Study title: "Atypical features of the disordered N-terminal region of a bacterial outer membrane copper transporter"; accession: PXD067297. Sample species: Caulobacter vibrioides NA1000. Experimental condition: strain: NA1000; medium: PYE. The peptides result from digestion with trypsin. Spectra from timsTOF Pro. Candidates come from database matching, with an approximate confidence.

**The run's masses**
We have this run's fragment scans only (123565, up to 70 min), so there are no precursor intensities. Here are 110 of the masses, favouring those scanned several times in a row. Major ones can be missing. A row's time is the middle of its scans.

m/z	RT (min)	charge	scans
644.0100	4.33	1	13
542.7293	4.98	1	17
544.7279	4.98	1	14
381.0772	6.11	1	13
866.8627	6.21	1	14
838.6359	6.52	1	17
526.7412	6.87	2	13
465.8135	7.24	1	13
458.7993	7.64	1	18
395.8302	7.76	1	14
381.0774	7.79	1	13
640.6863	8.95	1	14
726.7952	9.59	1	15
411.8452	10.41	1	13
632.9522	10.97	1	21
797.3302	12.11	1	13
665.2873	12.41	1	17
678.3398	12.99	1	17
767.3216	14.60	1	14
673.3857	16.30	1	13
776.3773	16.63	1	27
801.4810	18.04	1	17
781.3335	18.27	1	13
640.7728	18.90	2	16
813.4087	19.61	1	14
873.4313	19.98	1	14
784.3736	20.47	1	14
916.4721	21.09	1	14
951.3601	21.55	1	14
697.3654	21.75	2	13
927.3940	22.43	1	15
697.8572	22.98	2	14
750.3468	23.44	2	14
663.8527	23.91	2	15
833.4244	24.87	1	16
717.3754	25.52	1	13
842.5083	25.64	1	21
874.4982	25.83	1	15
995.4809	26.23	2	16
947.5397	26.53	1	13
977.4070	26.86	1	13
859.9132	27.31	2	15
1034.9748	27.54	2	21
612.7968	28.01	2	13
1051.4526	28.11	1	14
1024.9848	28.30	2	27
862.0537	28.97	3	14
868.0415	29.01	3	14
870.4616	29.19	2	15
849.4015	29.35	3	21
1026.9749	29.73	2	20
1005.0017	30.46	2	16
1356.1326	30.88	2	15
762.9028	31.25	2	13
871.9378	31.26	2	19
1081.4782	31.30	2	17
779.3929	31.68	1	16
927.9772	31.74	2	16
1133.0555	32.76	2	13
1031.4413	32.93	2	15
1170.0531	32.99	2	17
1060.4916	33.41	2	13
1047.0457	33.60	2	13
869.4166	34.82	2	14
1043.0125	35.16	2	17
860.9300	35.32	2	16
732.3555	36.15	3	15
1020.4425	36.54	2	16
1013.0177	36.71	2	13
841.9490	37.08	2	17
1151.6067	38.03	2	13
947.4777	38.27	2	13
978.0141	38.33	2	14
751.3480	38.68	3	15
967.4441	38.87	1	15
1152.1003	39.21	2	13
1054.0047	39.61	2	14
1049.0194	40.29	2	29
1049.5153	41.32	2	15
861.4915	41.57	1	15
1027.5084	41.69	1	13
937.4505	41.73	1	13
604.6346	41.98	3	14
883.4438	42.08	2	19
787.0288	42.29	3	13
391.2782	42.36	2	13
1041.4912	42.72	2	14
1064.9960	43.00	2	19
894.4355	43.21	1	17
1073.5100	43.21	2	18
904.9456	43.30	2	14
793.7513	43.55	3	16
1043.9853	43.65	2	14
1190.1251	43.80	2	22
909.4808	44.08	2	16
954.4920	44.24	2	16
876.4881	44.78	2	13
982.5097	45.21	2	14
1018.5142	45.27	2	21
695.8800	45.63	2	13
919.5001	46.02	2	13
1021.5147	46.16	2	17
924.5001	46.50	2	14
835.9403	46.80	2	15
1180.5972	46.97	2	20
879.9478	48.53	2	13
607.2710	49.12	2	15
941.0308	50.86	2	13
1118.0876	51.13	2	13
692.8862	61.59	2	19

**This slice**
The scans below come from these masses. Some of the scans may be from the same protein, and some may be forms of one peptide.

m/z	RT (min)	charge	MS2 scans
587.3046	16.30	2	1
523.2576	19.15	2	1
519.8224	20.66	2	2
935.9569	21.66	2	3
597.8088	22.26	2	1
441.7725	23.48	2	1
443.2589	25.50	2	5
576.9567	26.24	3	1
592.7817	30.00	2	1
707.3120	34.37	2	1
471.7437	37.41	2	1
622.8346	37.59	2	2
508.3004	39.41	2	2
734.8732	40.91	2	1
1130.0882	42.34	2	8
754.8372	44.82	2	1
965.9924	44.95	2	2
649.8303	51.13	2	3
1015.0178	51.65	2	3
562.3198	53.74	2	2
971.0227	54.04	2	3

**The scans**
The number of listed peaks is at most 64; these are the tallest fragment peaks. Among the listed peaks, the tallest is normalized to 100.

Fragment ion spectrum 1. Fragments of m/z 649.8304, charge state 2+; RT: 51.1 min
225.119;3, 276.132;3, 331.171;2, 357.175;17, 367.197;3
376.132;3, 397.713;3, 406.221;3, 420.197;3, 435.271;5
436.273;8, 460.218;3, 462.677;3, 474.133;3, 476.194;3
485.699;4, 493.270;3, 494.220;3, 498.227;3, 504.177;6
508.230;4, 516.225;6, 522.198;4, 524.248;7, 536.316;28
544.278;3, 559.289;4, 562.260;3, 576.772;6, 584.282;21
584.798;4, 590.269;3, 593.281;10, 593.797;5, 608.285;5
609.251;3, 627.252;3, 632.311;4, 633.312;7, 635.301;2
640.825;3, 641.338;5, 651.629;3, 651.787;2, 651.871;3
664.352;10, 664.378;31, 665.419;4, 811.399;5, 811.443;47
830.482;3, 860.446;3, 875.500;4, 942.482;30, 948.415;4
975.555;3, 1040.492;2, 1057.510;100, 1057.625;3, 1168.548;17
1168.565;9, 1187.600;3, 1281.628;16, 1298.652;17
Fragment assignments:
mz,ion
435.271,y3
536.316,y4
664.378,y5
811.443,y6
406.221,y6²⁺
942.482,y7
1057.510,y8
593.281,y9²⁺
357.175,b3
397.713,y6-NH3²⁺
1040.492,y8-NH3
1168.548,y9-NH3
584.282,y9-H2O²⁺
640.825,precursor-H2O²⁺
1298.652,precursor
276.132,int(FQ)
522.198,int(QDMF)
524.248,int(FQTF)
Proposed peptide: LQDMFQTFLR (prob. 0.99)

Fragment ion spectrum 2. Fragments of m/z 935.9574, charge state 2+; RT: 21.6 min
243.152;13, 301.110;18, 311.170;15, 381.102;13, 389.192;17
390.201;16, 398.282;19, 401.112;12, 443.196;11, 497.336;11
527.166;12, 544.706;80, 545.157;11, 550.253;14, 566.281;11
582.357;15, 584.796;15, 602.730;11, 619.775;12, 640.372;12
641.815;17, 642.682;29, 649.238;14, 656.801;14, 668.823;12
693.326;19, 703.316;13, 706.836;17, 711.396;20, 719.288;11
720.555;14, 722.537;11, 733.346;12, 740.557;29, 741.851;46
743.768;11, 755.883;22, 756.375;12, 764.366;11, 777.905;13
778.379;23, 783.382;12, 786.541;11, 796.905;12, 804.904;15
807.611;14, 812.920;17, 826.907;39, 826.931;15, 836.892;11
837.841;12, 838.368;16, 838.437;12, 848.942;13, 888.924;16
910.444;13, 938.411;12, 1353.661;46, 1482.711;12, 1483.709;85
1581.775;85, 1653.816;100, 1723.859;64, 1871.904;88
Fragment assignments:
mz,ion
703.316,y7
836.892,y16²⁺
398.282,b4
582.357,b6
711.396,b7
584.796,b11²⁺
641.815,b12²⁺
1353.661,b13
1482.711,b14
741.851,b14²⁺
1581.775,b15
826.907,b16²⁺
1723.859,b17
668.823,b13-NH3²⁺
733.346,b14-NH3²⁺
Proposed peptide: VVAKPSEQVDDNAEVAAE (prob. 0.99)

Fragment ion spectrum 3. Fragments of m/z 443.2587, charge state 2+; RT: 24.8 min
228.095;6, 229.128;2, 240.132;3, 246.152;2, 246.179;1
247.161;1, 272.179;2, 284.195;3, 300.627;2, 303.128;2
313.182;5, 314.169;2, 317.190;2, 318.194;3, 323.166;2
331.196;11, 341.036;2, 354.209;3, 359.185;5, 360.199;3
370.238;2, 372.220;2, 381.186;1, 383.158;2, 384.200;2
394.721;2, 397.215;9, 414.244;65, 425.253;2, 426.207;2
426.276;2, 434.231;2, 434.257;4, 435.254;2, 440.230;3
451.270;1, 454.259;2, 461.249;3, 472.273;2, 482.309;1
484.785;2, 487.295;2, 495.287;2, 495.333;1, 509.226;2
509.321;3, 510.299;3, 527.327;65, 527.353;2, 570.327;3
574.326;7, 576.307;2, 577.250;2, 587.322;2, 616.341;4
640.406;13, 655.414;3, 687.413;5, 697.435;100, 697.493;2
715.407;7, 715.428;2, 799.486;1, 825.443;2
Fragment assignments:
mz,ion
246.152,y2
317.190,y3
414.244,y4
527.327,y5
640.406,y6
697.435,y7
359.185,b4
472.273,b5
229.128,y2-NH3
397.215,y4-NH3
510.299,y5-NH3
228.095,b3-H2O
454.259,b5-H2O
331.196,a4
434.257,precursor-H2O²⁺
240.132,int(PAA)
284.195,int(GIL)
Proposed peptide: STGILPAAR (prob. 0.99)

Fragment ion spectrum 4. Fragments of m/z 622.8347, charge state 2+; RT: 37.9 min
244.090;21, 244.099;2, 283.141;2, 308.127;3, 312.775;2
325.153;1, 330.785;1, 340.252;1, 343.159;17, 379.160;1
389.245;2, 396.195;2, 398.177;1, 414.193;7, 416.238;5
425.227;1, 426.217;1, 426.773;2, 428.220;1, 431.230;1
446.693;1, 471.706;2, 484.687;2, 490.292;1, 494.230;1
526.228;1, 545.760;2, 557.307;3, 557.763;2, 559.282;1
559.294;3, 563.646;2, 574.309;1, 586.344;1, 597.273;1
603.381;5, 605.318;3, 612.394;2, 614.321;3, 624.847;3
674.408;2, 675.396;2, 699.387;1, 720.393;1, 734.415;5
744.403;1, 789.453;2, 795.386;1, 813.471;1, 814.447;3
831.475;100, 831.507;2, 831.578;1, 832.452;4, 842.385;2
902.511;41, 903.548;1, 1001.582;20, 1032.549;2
Fragment assignments:
mz,ion
389.245,y3
490.292,y4
603.381,y5
734.415,y6
831.475,y7
416.238,y7²⁺
902.511,y8
1001.582,y9
244.090,b2
343.159,b3
414.193,b4
586.344,y5-NH3
813.471,y7-H2O
814.447,y7-NH3
325.153,b3-H2O
396.195,b4-H2O
494.230,b5-NH3
614.321,precursor-NH3²⁺
Proposed peptide: DQVAPMLTTLR (prob. 0.99)

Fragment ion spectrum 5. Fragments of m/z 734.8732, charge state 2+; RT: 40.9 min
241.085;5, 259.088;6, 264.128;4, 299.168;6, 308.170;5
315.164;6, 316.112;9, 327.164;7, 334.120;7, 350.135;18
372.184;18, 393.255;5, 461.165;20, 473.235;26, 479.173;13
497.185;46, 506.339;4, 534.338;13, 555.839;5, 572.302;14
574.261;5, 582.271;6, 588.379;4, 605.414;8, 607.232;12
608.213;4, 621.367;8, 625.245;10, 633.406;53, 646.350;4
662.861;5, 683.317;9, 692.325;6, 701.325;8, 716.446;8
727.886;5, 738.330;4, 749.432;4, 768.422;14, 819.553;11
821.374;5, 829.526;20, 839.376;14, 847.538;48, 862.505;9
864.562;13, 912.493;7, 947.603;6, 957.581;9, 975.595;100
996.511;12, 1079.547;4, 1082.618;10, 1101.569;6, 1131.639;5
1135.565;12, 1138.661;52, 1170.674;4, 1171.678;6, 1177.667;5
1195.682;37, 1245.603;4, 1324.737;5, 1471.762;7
Fragment assignments:
mz,ion
315.164,y3
372.184,y4
473.235,y5
572.302,y6
768.422,y8
701.325,b7
996.511,b10
582.271,b6-H2O
683.317,b7-H2O
1079.547,b11-H2O
Proposed peptide: WGGLADTPVVTGPAQ (prob. 0.90)

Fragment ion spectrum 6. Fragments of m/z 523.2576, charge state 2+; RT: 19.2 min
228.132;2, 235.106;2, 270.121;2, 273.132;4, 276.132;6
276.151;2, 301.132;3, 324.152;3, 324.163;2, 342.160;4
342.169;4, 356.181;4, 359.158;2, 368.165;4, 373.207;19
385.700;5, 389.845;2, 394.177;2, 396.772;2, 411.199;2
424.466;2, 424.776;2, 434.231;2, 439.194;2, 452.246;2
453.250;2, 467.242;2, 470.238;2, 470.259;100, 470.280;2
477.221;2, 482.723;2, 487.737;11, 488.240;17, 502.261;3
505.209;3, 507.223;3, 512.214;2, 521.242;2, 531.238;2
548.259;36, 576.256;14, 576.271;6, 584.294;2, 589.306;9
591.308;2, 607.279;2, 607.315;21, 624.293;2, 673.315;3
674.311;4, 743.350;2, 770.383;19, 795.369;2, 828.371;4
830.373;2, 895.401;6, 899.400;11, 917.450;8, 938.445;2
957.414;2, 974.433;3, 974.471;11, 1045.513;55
Fragment assignments:
mz,ion
276.151,y2
373.207,y3
470.259,y4
607.315,y5
770.383,y6
385.700,y6²⁺
917.450,y7
974.471,y8
487.737,y8²⁺
276.132,b3
439.194,b4
576.256,b5
673.315,b6
899.400,b8
356.181,y3-NH3
452.246,y4-H2O
589.306,y5-H2O
411.199,a4
548.259,a5
1045.513,precursor
324.152,int(PPE)
Proposed peptide: AGFYHPPEK (prob. 0.99)

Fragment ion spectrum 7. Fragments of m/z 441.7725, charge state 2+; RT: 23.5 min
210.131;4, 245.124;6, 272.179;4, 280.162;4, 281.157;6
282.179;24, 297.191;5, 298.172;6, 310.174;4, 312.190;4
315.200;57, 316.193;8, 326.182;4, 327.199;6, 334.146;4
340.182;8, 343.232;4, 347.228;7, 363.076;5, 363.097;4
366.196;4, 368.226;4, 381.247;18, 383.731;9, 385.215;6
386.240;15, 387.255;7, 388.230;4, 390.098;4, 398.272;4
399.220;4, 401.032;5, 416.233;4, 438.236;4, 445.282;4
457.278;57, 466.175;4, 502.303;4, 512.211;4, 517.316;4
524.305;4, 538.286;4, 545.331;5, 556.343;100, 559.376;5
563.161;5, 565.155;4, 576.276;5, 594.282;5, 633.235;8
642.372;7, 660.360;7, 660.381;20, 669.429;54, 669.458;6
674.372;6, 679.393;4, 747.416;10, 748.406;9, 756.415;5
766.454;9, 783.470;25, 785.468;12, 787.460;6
Fragment assignments:
mz,ion
315.200,y3
386.240,y4
457.278,y5
556.343,y6
669.429,y7
783.470,y8
327.199,b3
297.191,y3-H2O
298.172,y3-NH3
368.226,y4-H2O
766.454,y8-NH3
383.731,y8-NH3²⁺
310.174,b3-NH3
Proposed peptide: VNLVAAPAK (prob. 0.99)

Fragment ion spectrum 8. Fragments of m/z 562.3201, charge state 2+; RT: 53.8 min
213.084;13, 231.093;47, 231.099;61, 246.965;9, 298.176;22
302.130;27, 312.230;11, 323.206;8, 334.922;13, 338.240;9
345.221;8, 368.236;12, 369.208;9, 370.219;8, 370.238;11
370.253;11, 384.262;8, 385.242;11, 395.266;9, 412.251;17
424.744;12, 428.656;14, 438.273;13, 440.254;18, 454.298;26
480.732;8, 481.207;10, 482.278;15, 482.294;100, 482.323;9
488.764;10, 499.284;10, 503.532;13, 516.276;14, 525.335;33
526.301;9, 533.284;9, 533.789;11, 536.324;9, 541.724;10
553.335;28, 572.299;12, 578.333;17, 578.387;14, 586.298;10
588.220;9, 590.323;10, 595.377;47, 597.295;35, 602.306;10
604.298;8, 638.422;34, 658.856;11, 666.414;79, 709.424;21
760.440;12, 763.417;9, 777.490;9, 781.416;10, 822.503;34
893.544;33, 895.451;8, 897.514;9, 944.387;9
Fragment assignments:
mz,ion
231.099,y2
302.130,y3
438.273,b4
709.424,b7
822.503,b8
893.544,b9
213.084,y2-H2O
578.333,b6-H2O
Proposed peptide: NIPLSALIAPD (prob. 0.65)

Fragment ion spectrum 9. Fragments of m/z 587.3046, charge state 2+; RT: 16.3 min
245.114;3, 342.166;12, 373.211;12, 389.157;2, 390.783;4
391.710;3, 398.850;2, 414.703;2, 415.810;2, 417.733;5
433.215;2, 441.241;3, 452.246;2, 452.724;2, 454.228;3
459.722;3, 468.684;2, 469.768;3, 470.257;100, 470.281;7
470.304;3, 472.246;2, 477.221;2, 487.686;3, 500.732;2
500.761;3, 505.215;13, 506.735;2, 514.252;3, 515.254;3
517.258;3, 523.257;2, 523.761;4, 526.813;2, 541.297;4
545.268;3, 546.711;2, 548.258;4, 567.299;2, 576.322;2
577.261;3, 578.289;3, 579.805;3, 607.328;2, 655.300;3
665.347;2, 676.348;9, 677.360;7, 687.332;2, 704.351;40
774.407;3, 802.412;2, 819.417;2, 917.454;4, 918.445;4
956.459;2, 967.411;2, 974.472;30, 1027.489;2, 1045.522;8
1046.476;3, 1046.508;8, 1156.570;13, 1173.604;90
Against scan 6, the neutral mass is about 128.09 Da heavier. The peaks in common include that scan's y3, y4, y5, y7 and y8. Shifted by that mass: that scan's b4 to 567.299 (b5 here), b5 to 704.351 (b6 here), b8 to 1027.489 (b9 here).
Fragment assignments:
mz,ion
373.211,y3
470.257,y4
607.328,y5
917.454,y7
974.472,y8
1045.522,y9
523.257,y9²⁺
567.299,b5
704.351,b6
1027.489,b9
514.252,b9²⁺
452.246,y4-H2O
956.459,y8-H2O
687.332,b6-NH3
1173.604,precursor
505.215,int(GFYH)
Proposed peptide: KAGFYHPPEK (prob. 0.99)

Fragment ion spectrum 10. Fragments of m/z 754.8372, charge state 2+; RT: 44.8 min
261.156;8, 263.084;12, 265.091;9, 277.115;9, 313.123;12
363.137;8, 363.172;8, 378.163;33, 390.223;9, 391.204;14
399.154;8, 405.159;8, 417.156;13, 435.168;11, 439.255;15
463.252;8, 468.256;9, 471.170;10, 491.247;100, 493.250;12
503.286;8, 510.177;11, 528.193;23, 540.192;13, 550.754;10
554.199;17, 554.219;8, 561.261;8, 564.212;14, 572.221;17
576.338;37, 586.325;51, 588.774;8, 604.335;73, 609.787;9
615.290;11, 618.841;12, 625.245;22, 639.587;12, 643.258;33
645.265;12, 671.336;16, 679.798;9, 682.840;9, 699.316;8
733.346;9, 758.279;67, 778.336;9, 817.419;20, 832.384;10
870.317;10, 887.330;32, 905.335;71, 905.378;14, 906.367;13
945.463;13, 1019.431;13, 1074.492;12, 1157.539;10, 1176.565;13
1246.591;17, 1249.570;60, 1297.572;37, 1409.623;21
Fragment assignments:
mz,ion
263.084,y2
435.168,y4
564.212,y5
905.335,y8
491.247,b4
604.335,b5
945.463,b8
1074.492,b9
1246.591,b11
417.156,y4-H2O
887.330,y8-H2O
586.325,b5-H2O
1157.539,b10-H2O
463.252,a4
576.338,a5
378.163,int(TFE)
471.170,int(PDEE)
572.221,int(PDEET)
643.258,int(PDEETA)
Proposed peptide: LTFELPDEETADE (prob. 0.75)

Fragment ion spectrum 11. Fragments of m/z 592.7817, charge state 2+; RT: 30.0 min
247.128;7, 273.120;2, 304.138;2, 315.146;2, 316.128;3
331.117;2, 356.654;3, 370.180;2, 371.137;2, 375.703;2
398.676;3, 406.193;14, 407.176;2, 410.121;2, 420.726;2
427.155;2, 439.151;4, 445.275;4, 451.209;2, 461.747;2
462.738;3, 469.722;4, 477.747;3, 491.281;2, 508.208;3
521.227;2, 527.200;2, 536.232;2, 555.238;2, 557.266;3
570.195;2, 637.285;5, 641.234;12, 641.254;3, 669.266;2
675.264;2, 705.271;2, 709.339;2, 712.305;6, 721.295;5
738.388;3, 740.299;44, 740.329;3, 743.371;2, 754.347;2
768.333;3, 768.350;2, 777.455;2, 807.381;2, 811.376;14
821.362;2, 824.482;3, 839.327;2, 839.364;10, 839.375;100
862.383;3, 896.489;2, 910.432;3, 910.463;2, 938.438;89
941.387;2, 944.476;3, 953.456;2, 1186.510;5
Fragment assignments:
mz,ion
247.128,y2
557.266,y10²⁺
641.234,b6
740.299,b7
839.375,b8
938.438,b9
469.722,b9²⁺
821.362,b8-H2O
712.305,a7
811.376,a8
Proposed peptide: AMGHEDVVVLD (prob. 0.95)

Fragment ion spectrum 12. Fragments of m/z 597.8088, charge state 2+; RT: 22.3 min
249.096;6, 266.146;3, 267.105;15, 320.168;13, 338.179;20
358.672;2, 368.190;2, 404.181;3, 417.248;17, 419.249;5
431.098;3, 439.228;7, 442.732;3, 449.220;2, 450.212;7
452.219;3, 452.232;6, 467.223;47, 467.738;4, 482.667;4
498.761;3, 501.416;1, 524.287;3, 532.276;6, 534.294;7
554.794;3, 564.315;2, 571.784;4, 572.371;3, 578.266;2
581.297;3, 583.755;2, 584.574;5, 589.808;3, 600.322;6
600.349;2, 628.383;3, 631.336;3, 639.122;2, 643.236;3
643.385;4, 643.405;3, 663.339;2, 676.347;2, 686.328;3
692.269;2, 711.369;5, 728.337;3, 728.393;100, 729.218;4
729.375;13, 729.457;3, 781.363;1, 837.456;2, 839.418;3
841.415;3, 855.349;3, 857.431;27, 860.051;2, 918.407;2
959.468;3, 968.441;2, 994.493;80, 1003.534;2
Fragment assignments:
mz,ion
417.248,y3
532.276,y4
631.336,y5
728.393,y6
857.431,y7
994.493,y8
338.179,b3
467.223,b4
663.339,b6
467.738,b8²⁺
524.287,b9²⁺
711.369,y6-NH3
839.418,y7-H2O
320.168,b3-H2O
449.220,b4-H2O
439.228,a4
Proposed peptide: SLHEPVDRLE (prob. 0.99)

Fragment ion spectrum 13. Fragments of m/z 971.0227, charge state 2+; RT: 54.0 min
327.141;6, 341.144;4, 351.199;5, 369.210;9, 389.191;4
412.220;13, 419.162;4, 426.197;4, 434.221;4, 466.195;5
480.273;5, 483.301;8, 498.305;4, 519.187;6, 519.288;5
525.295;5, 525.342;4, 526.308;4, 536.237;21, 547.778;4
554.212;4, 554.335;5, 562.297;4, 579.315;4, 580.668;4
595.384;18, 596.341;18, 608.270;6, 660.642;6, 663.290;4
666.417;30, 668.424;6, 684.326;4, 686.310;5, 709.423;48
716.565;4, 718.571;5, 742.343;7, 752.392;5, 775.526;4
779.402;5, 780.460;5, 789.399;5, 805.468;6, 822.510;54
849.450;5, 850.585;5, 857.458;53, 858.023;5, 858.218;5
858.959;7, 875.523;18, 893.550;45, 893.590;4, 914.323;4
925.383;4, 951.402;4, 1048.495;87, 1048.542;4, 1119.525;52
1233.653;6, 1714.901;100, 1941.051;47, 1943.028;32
Fragment assignments:
mz,ion
434.221,y4
779.402,y7
1048.495,y10
1119.525,y11
752.392,y15²⁺
857.458,y17²⁺
525.295,b5
596.341,b6
709.423,b7
822.510,b8
893.550,b9
579.315,b6-NH3
805.468,b8-NH3
875.523,b9-H2O
341.144,int(APDG)
595.384,int(PLSALI)
Proposed peptide: NIPLSALIAPDGTMLSAEK (prob. 0.99)

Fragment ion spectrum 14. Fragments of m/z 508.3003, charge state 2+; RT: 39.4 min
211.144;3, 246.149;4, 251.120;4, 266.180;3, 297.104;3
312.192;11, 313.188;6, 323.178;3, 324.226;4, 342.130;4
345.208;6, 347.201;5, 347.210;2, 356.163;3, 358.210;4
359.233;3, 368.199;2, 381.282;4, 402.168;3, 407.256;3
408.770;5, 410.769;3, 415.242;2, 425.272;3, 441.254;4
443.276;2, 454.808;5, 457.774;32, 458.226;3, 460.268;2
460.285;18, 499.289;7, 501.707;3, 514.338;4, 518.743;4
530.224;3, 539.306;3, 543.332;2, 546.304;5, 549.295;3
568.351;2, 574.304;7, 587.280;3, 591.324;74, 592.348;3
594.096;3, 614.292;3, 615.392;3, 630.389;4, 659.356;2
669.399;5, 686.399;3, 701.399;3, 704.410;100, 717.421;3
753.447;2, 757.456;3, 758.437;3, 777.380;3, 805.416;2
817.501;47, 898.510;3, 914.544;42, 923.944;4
Fragment assignments:
mz,ion
347.201,y3
460.285,y4
591.324,y5
704.410,y6
817.501,y7
914.544,y8
457.774,y8²⁺
312.192,b3
425.272,b4
669.399,b6
574.304,y5-NH3
686.399,y6-H2O
407.256,b4-H2O
499.289,precursor-H2O²⁺
211.144,int(PI)
324.226,int(PIL)
568.351,int(PILML)
Proposed peptide: TPILMLTAR (prob. 0.99)

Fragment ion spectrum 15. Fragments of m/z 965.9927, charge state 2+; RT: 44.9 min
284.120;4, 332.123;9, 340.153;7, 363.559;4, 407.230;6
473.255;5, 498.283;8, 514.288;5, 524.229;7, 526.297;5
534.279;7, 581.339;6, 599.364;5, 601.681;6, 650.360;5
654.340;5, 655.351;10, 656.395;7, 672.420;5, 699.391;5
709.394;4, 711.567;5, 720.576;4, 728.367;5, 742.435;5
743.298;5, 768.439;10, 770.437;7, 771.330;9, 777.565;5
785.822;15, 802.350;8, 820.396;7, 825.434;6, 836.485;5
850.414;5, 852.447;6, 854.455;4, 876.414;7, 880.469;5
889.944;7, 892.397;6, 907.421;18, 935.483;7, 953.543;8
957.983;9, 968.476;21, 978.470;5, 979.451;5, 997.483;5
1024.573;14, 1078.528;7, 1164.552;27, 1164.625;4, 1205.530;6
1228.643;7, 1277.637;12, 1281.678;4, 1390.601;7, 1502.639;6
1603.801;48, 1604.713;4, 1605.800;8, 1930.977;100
Fragment assignments:
mz,ion
907.421,y9
978.470,y10
1164.552,y12
1277.637,y13
1603.801,y16
526.297,b5
654.340,b6
854.455,b8
953.543,b9
1024.573,b10
1228.643,b12
407.230,b4-H2O
1930.977,precursor
Proposed peptide: LDVPTQLSVAGFDDTPGAK (prob. 0.90)

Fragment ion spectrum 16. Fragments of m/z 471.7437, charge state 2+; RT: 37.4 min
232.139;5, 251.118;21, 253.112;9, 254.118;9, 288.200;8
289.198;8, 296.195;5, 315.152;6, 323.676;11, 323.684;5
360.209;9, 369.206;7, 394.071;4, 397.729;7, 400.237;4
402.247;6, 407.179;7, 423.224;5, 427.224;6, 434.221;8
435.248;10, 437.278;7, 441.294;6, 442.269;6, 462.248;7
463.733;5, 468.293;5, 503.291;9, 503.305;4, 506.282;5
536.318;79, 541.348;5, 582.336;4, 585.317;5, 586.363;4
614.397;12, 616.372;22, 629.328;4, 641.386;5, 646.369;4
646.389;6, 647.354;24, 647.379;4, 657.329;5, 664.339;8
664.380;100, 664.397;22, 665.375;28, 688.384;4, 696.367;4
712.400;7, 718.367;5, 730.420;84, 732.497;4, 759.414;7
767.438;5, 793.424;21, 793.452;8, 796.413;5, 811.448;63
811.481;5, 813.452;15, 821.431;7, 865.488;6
Against scan 1, this peptide measures about 356.17 Da lighter. Shared peaks include scan 1's y4, y5 and y6.
Fragment assignments:
mz,ion
288.200,y2
536.318,y4
664.380,y5
811.448,y6
407.179,b3
646.369,y5-H2O
647.354,y5-NH3
323.684,y5-H2O²⁺
793.424,y6-H2O
251.118,a2
Proposed peptide: MFQTFLR (prob. 0.95)

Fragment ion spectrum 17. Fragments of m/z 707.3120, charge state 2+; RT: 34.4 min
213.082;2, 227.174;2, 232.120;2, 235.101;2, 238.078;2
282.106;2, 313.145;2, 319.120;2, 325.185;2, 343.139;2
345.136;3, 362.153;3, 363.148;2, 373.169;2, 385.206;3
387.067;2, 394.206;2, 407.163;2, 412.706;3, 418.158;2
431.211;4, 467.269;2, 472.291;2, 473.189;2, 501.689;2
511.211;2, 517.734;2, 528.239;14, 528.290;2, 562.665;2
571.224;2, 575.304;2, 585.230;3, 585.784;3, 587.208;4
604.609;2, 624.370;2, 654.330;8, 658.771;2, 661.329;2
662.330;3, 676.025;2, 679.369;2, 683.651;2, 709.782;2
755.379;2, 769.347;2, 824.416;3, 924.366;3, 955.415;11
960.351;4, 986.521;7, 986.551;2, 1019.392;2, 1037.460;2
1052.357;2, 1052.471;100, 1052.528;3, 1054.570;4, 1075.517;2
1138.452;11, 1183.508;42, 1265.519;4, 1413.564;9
Fragment assignments:
mz,ion
654.330,y6
769.347,y7
955.415,y9
1052.471,y10
1183.508,y11
362.153,b3
1019.392,b10
517.734,y10-H2O²⁺
587.208,int(PGEDGM)
Proposed peptide: VMMPGEDGMAFTK (prob. 0.99)

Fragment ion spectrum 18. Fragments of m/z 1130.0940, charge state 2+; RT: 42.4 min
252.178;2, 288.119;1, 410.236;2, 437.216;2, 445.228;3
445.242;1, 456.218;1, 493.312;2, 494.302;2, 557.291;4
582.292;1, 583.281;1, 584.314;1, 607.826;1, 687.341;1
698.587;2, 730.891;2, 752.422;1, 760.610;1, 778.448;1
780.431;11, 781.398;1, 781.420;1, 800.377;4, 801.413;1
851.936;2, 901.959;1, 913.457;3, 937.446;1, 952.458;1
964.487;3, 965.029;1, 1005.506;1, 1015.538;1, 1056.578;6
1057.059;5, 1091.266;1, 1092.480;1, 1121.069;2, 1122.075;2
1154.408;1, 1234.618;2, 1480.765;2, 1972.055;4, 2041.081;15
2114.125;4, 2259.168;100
Fragment assignments:
mz,ion
557.291,y5
800.377,y7
913.457,y8
1972.055,y18
288.119,b3
456.218,b5
584.314,b6
780.431,b8
851.936,b16²⁺
964.487,b18²⁺
2041.081,b19
1056.578,b20²⁺
1121.069,precursor-H2O²⁺
2259.168,precursor
410.236,int(PQLA)
493.312,int(PAKPV)
Proposed peptide: TDAPAKPVPPC(+57.02)VILNEPQLAE (prob. 0.99)

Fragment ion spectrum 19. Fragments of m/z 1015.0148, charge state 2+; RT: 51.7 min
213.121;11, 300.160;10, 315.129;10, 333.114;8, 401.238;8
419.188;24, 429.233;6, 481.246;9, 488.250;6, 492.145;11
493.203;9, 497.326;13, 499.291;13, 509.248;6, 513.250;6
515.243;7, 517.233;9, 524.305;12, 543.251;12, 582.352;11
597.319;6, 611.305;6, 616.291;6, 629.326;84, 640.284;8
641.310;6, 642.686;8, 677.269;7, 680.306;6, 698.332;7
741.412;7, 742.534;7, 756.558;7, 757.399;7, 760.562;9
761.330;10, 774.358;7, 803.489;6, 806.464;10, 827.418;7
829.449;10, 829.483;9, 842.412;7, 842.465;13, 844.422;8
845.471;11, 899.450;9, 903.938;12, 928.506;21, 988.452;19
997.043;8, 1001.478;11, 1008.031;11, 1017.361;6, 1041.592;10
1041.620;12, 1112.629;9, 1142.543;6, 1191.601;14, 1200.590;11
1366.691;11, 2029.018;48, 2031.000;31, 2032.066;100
Fragment assignments:
mz,ion
419.188,y3
829.449,y7
928.506,y8
1041.592,y9
1112.629,y10
757.399,y13²⁺
1200.590,b11
515.243,y4-NH3
611.305,b6-H2O
2029.018,precursor
Proposed peptide: TDDIALC(+57.02)QAIVSIPIDER (prob. 0.90)

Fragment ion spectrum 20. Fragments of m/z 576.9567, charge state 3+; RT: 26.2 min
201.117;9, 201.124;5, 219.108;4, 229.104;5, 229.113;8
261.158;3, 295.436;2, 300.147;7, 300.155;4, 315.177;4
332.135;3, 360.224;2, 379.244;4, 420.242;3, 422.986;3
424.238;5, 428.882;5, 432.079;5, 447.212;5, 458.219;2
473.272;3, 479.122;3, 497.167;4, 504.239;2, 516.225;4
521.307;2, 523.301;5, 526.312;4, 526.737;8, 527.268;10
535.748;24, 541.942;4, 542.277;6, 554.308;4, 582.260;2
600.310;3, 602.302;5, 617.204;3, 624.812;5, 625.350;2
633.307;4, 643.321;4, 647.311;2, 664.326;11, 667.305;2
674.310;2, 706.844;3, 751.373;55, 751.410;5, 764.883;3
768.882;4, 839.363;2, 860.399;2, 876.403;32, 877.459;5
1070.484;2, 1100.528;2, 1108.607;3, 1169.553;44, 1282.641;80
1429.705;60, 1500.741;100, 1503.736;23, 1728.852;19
Fragment assignments:
mz,ion
527.268,y5
664.326,y6
876.403,y8
1070.484,y10
535.748,y10²⁺
1169.553,y11
1282.641,y12
1429.705,y13
1500.741,y14
300.155,b3
526.737,y10-H2O²⁺
633.307,y12-NH3²⁺
706.844,y13-NH3²⁺
201.124,a2
1728.852,precursor
261.158,int(FI)
Proposed peptide: DIAFIVGHPDHGASHR (prob. 0.99)

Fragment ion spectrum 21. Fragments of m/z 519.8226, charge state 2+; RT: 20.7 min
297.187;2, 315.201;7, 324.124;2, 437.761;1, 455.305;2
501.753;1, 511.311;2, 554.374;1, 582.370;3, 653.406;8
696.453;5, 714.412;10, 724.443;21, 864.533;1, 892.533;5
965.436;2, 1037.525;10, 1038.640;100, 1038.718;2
Fragment assignments:
mz,ion
315.201,y3
582.370,b5
653.406,b6
724.443,b7
892.533,b9
437.761,b9-H2O²⁺
554.374,a5
696.453,a7
864.533,a9
511.311,precursor-NH3²⁺
1038.640,precursor
Proposed peptide: RVNLVAAPAK (prob. 0.90)

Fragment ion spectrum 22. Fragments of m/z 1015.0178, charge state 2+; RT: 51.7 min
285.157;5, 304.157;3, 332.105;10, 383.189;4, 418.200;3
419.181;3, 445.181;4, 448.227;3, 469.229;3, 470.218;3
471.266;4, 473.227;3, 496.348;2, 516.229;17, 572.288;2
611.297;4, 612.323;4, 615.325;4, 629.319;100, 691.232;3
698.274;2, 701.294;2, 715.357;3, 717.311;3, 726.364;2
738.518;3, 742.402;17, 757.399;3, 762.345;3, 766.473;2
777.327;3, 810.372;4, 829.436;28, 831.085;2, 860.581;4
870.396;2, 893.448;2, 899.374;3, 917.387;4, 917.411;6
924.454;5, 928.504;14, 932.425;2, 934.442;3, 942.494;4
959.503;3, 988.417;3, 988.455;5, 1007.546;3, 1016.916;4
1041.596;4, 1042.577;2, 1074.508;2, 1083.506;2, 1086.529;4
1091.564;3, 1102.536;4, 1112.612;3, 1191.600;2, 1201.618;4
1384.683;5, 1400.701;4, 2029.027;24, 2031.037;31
Same precursor as scan 19 and at about the same time. Shared peaks include scan 19's y3, y7, y8, y9, y10 and y13²⁺.
Fragment assignments:
mz,ion
304.157,y2
419.181,y3
742.402,y6
829.436,y7
928.504,y8
1041.596,y9
1112.612,y10
757.399,y13²⁺
332.105,b3
445.181,b4
516.229,b5
629.319,b6
917.411,b8
988.455,b9
1400.701,b13
612.323,y11-NH3²⁺
611.297,b6-H2O
899.374,b8-H2O
1083.506,b10-H2O
2029.027,precursor
Proposed peptide: TDDIALC(+57.02)QAIVSIPIDER (prob. 0.99)

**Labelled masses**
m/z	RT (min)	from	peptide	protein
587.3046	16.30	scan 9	KAGFYHPPEK	LasT-family rRNA methylase (A0A0H3CB27)
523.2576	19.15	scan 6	AGFYHPPEK	LasT-family rRNA methylase (A0A0H3CB27)
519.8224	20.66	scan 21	RVNLVAAPAK	fliL
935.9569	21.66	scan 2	VVAKPSEQVDDNAEVAAE	rRNA methylase (A0A0H3C7Y8)
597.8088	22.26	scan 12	SLHEPVDRLE	Two-component response regulator petR (A0A0H3CC56)
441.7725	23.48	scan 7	VNLVAAPAK	fliL
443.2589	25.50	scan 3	STGILPAAR	3-mercaptopyruvate sulfurtransferase (A0A0H3C879)
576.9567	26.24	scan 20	DIAFIVGHPDHGASHR	LacI-family transcriptional regulator (A0A0H3C9V7)
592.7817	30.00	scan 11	AMGHEDVVVLD	3-mercaptopyruvate sulfurtransferase (A0A0H3C879)
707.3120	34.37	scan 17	VMMPGEDGMAFTK	Two-component response regulator petR (A0A0H3CC56)
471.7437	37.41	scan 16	MFQTFLR	fliL
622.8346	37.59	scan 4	DQVAPMLTTLR	LacI-family transcriptional regulator (A0A0H3C9V7)
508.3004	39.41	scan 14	TPILMLTAR	Two-component response regulator petR (A0A0H3CC56)
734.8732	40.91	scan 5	WGGLADTPVVTGPAQ	3-mercaptopyruvate sulfurtransferase (A0A0H3C879)
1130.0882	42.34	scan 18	TDAPAKPVPPC(+57.02)VILNEPQLAE	LasT-family rRNA methylase (A0A0H3CB27)
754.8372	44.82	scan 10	LTFELPDEETADE (uncertain)	fliL, if the peptide is right
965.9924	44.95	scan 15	LDVPTQLSVAGFDDTPGAK	LacI-family transcriptional regulator (A0A0H3C9V7)
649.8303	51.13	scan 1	LQDMFQTFLR	fliL
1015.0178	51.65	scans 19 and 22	TDDIALC(+57.02)QAIVSIPIDER	LasT-family rRNA methylase (A0A0H3CB27)
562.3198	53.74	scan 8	NIPLSALIAPD (uncertain)	3-mercaptopyruvate sulfurtransferase (A0A0H3C879), if the peptide is right
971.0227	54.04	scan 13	NIPLSALIAPDGTMLSAEK	3-mercaptopyruvate sulfurtransferase (A0A0H3C879)

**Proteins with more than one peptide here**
- Scans 1, 7, 16 and 21: 4 peptides of Flagellar FliL protein (fliL, B8GXB6). These scans cover residues 152-161 and 184-193 of its 205 residues. Scan 10 may belong here too.
- Scans 3, 5, 11 and 13: 4 peptides of 3-mercaptopyruvate sulfurtransferase (CCNA_01492, A0A0H3C879). These scans cover residues 96-104, 111-121, 202-220 and 271-285 of its 285 residues. Scan 8 may belong here too.
- Scans 4, 15 and 20: 3 peptides of LacI-family transcriptional regulator (CCNA_02132, A0A0H3C9V7). These scans cover residues 108-118, 182-197 and 265-283 of its 339 residues.
- Scans 6, 9, 18, 19 and 22: 4 peptides of LasT-family rRNA methylase (CCNA_02605, A0A0H3CB27). These scans cover residues 2-22, 130-147 and 202-211 of its 263 residues.
- Scans 12, 14 and 17: 3 peptides of Two-component response regulator petR (CCNA_03026, A0A0H3CC56). These scans cover residues 60-72, 84-92 and 177-186 of its 233 residues.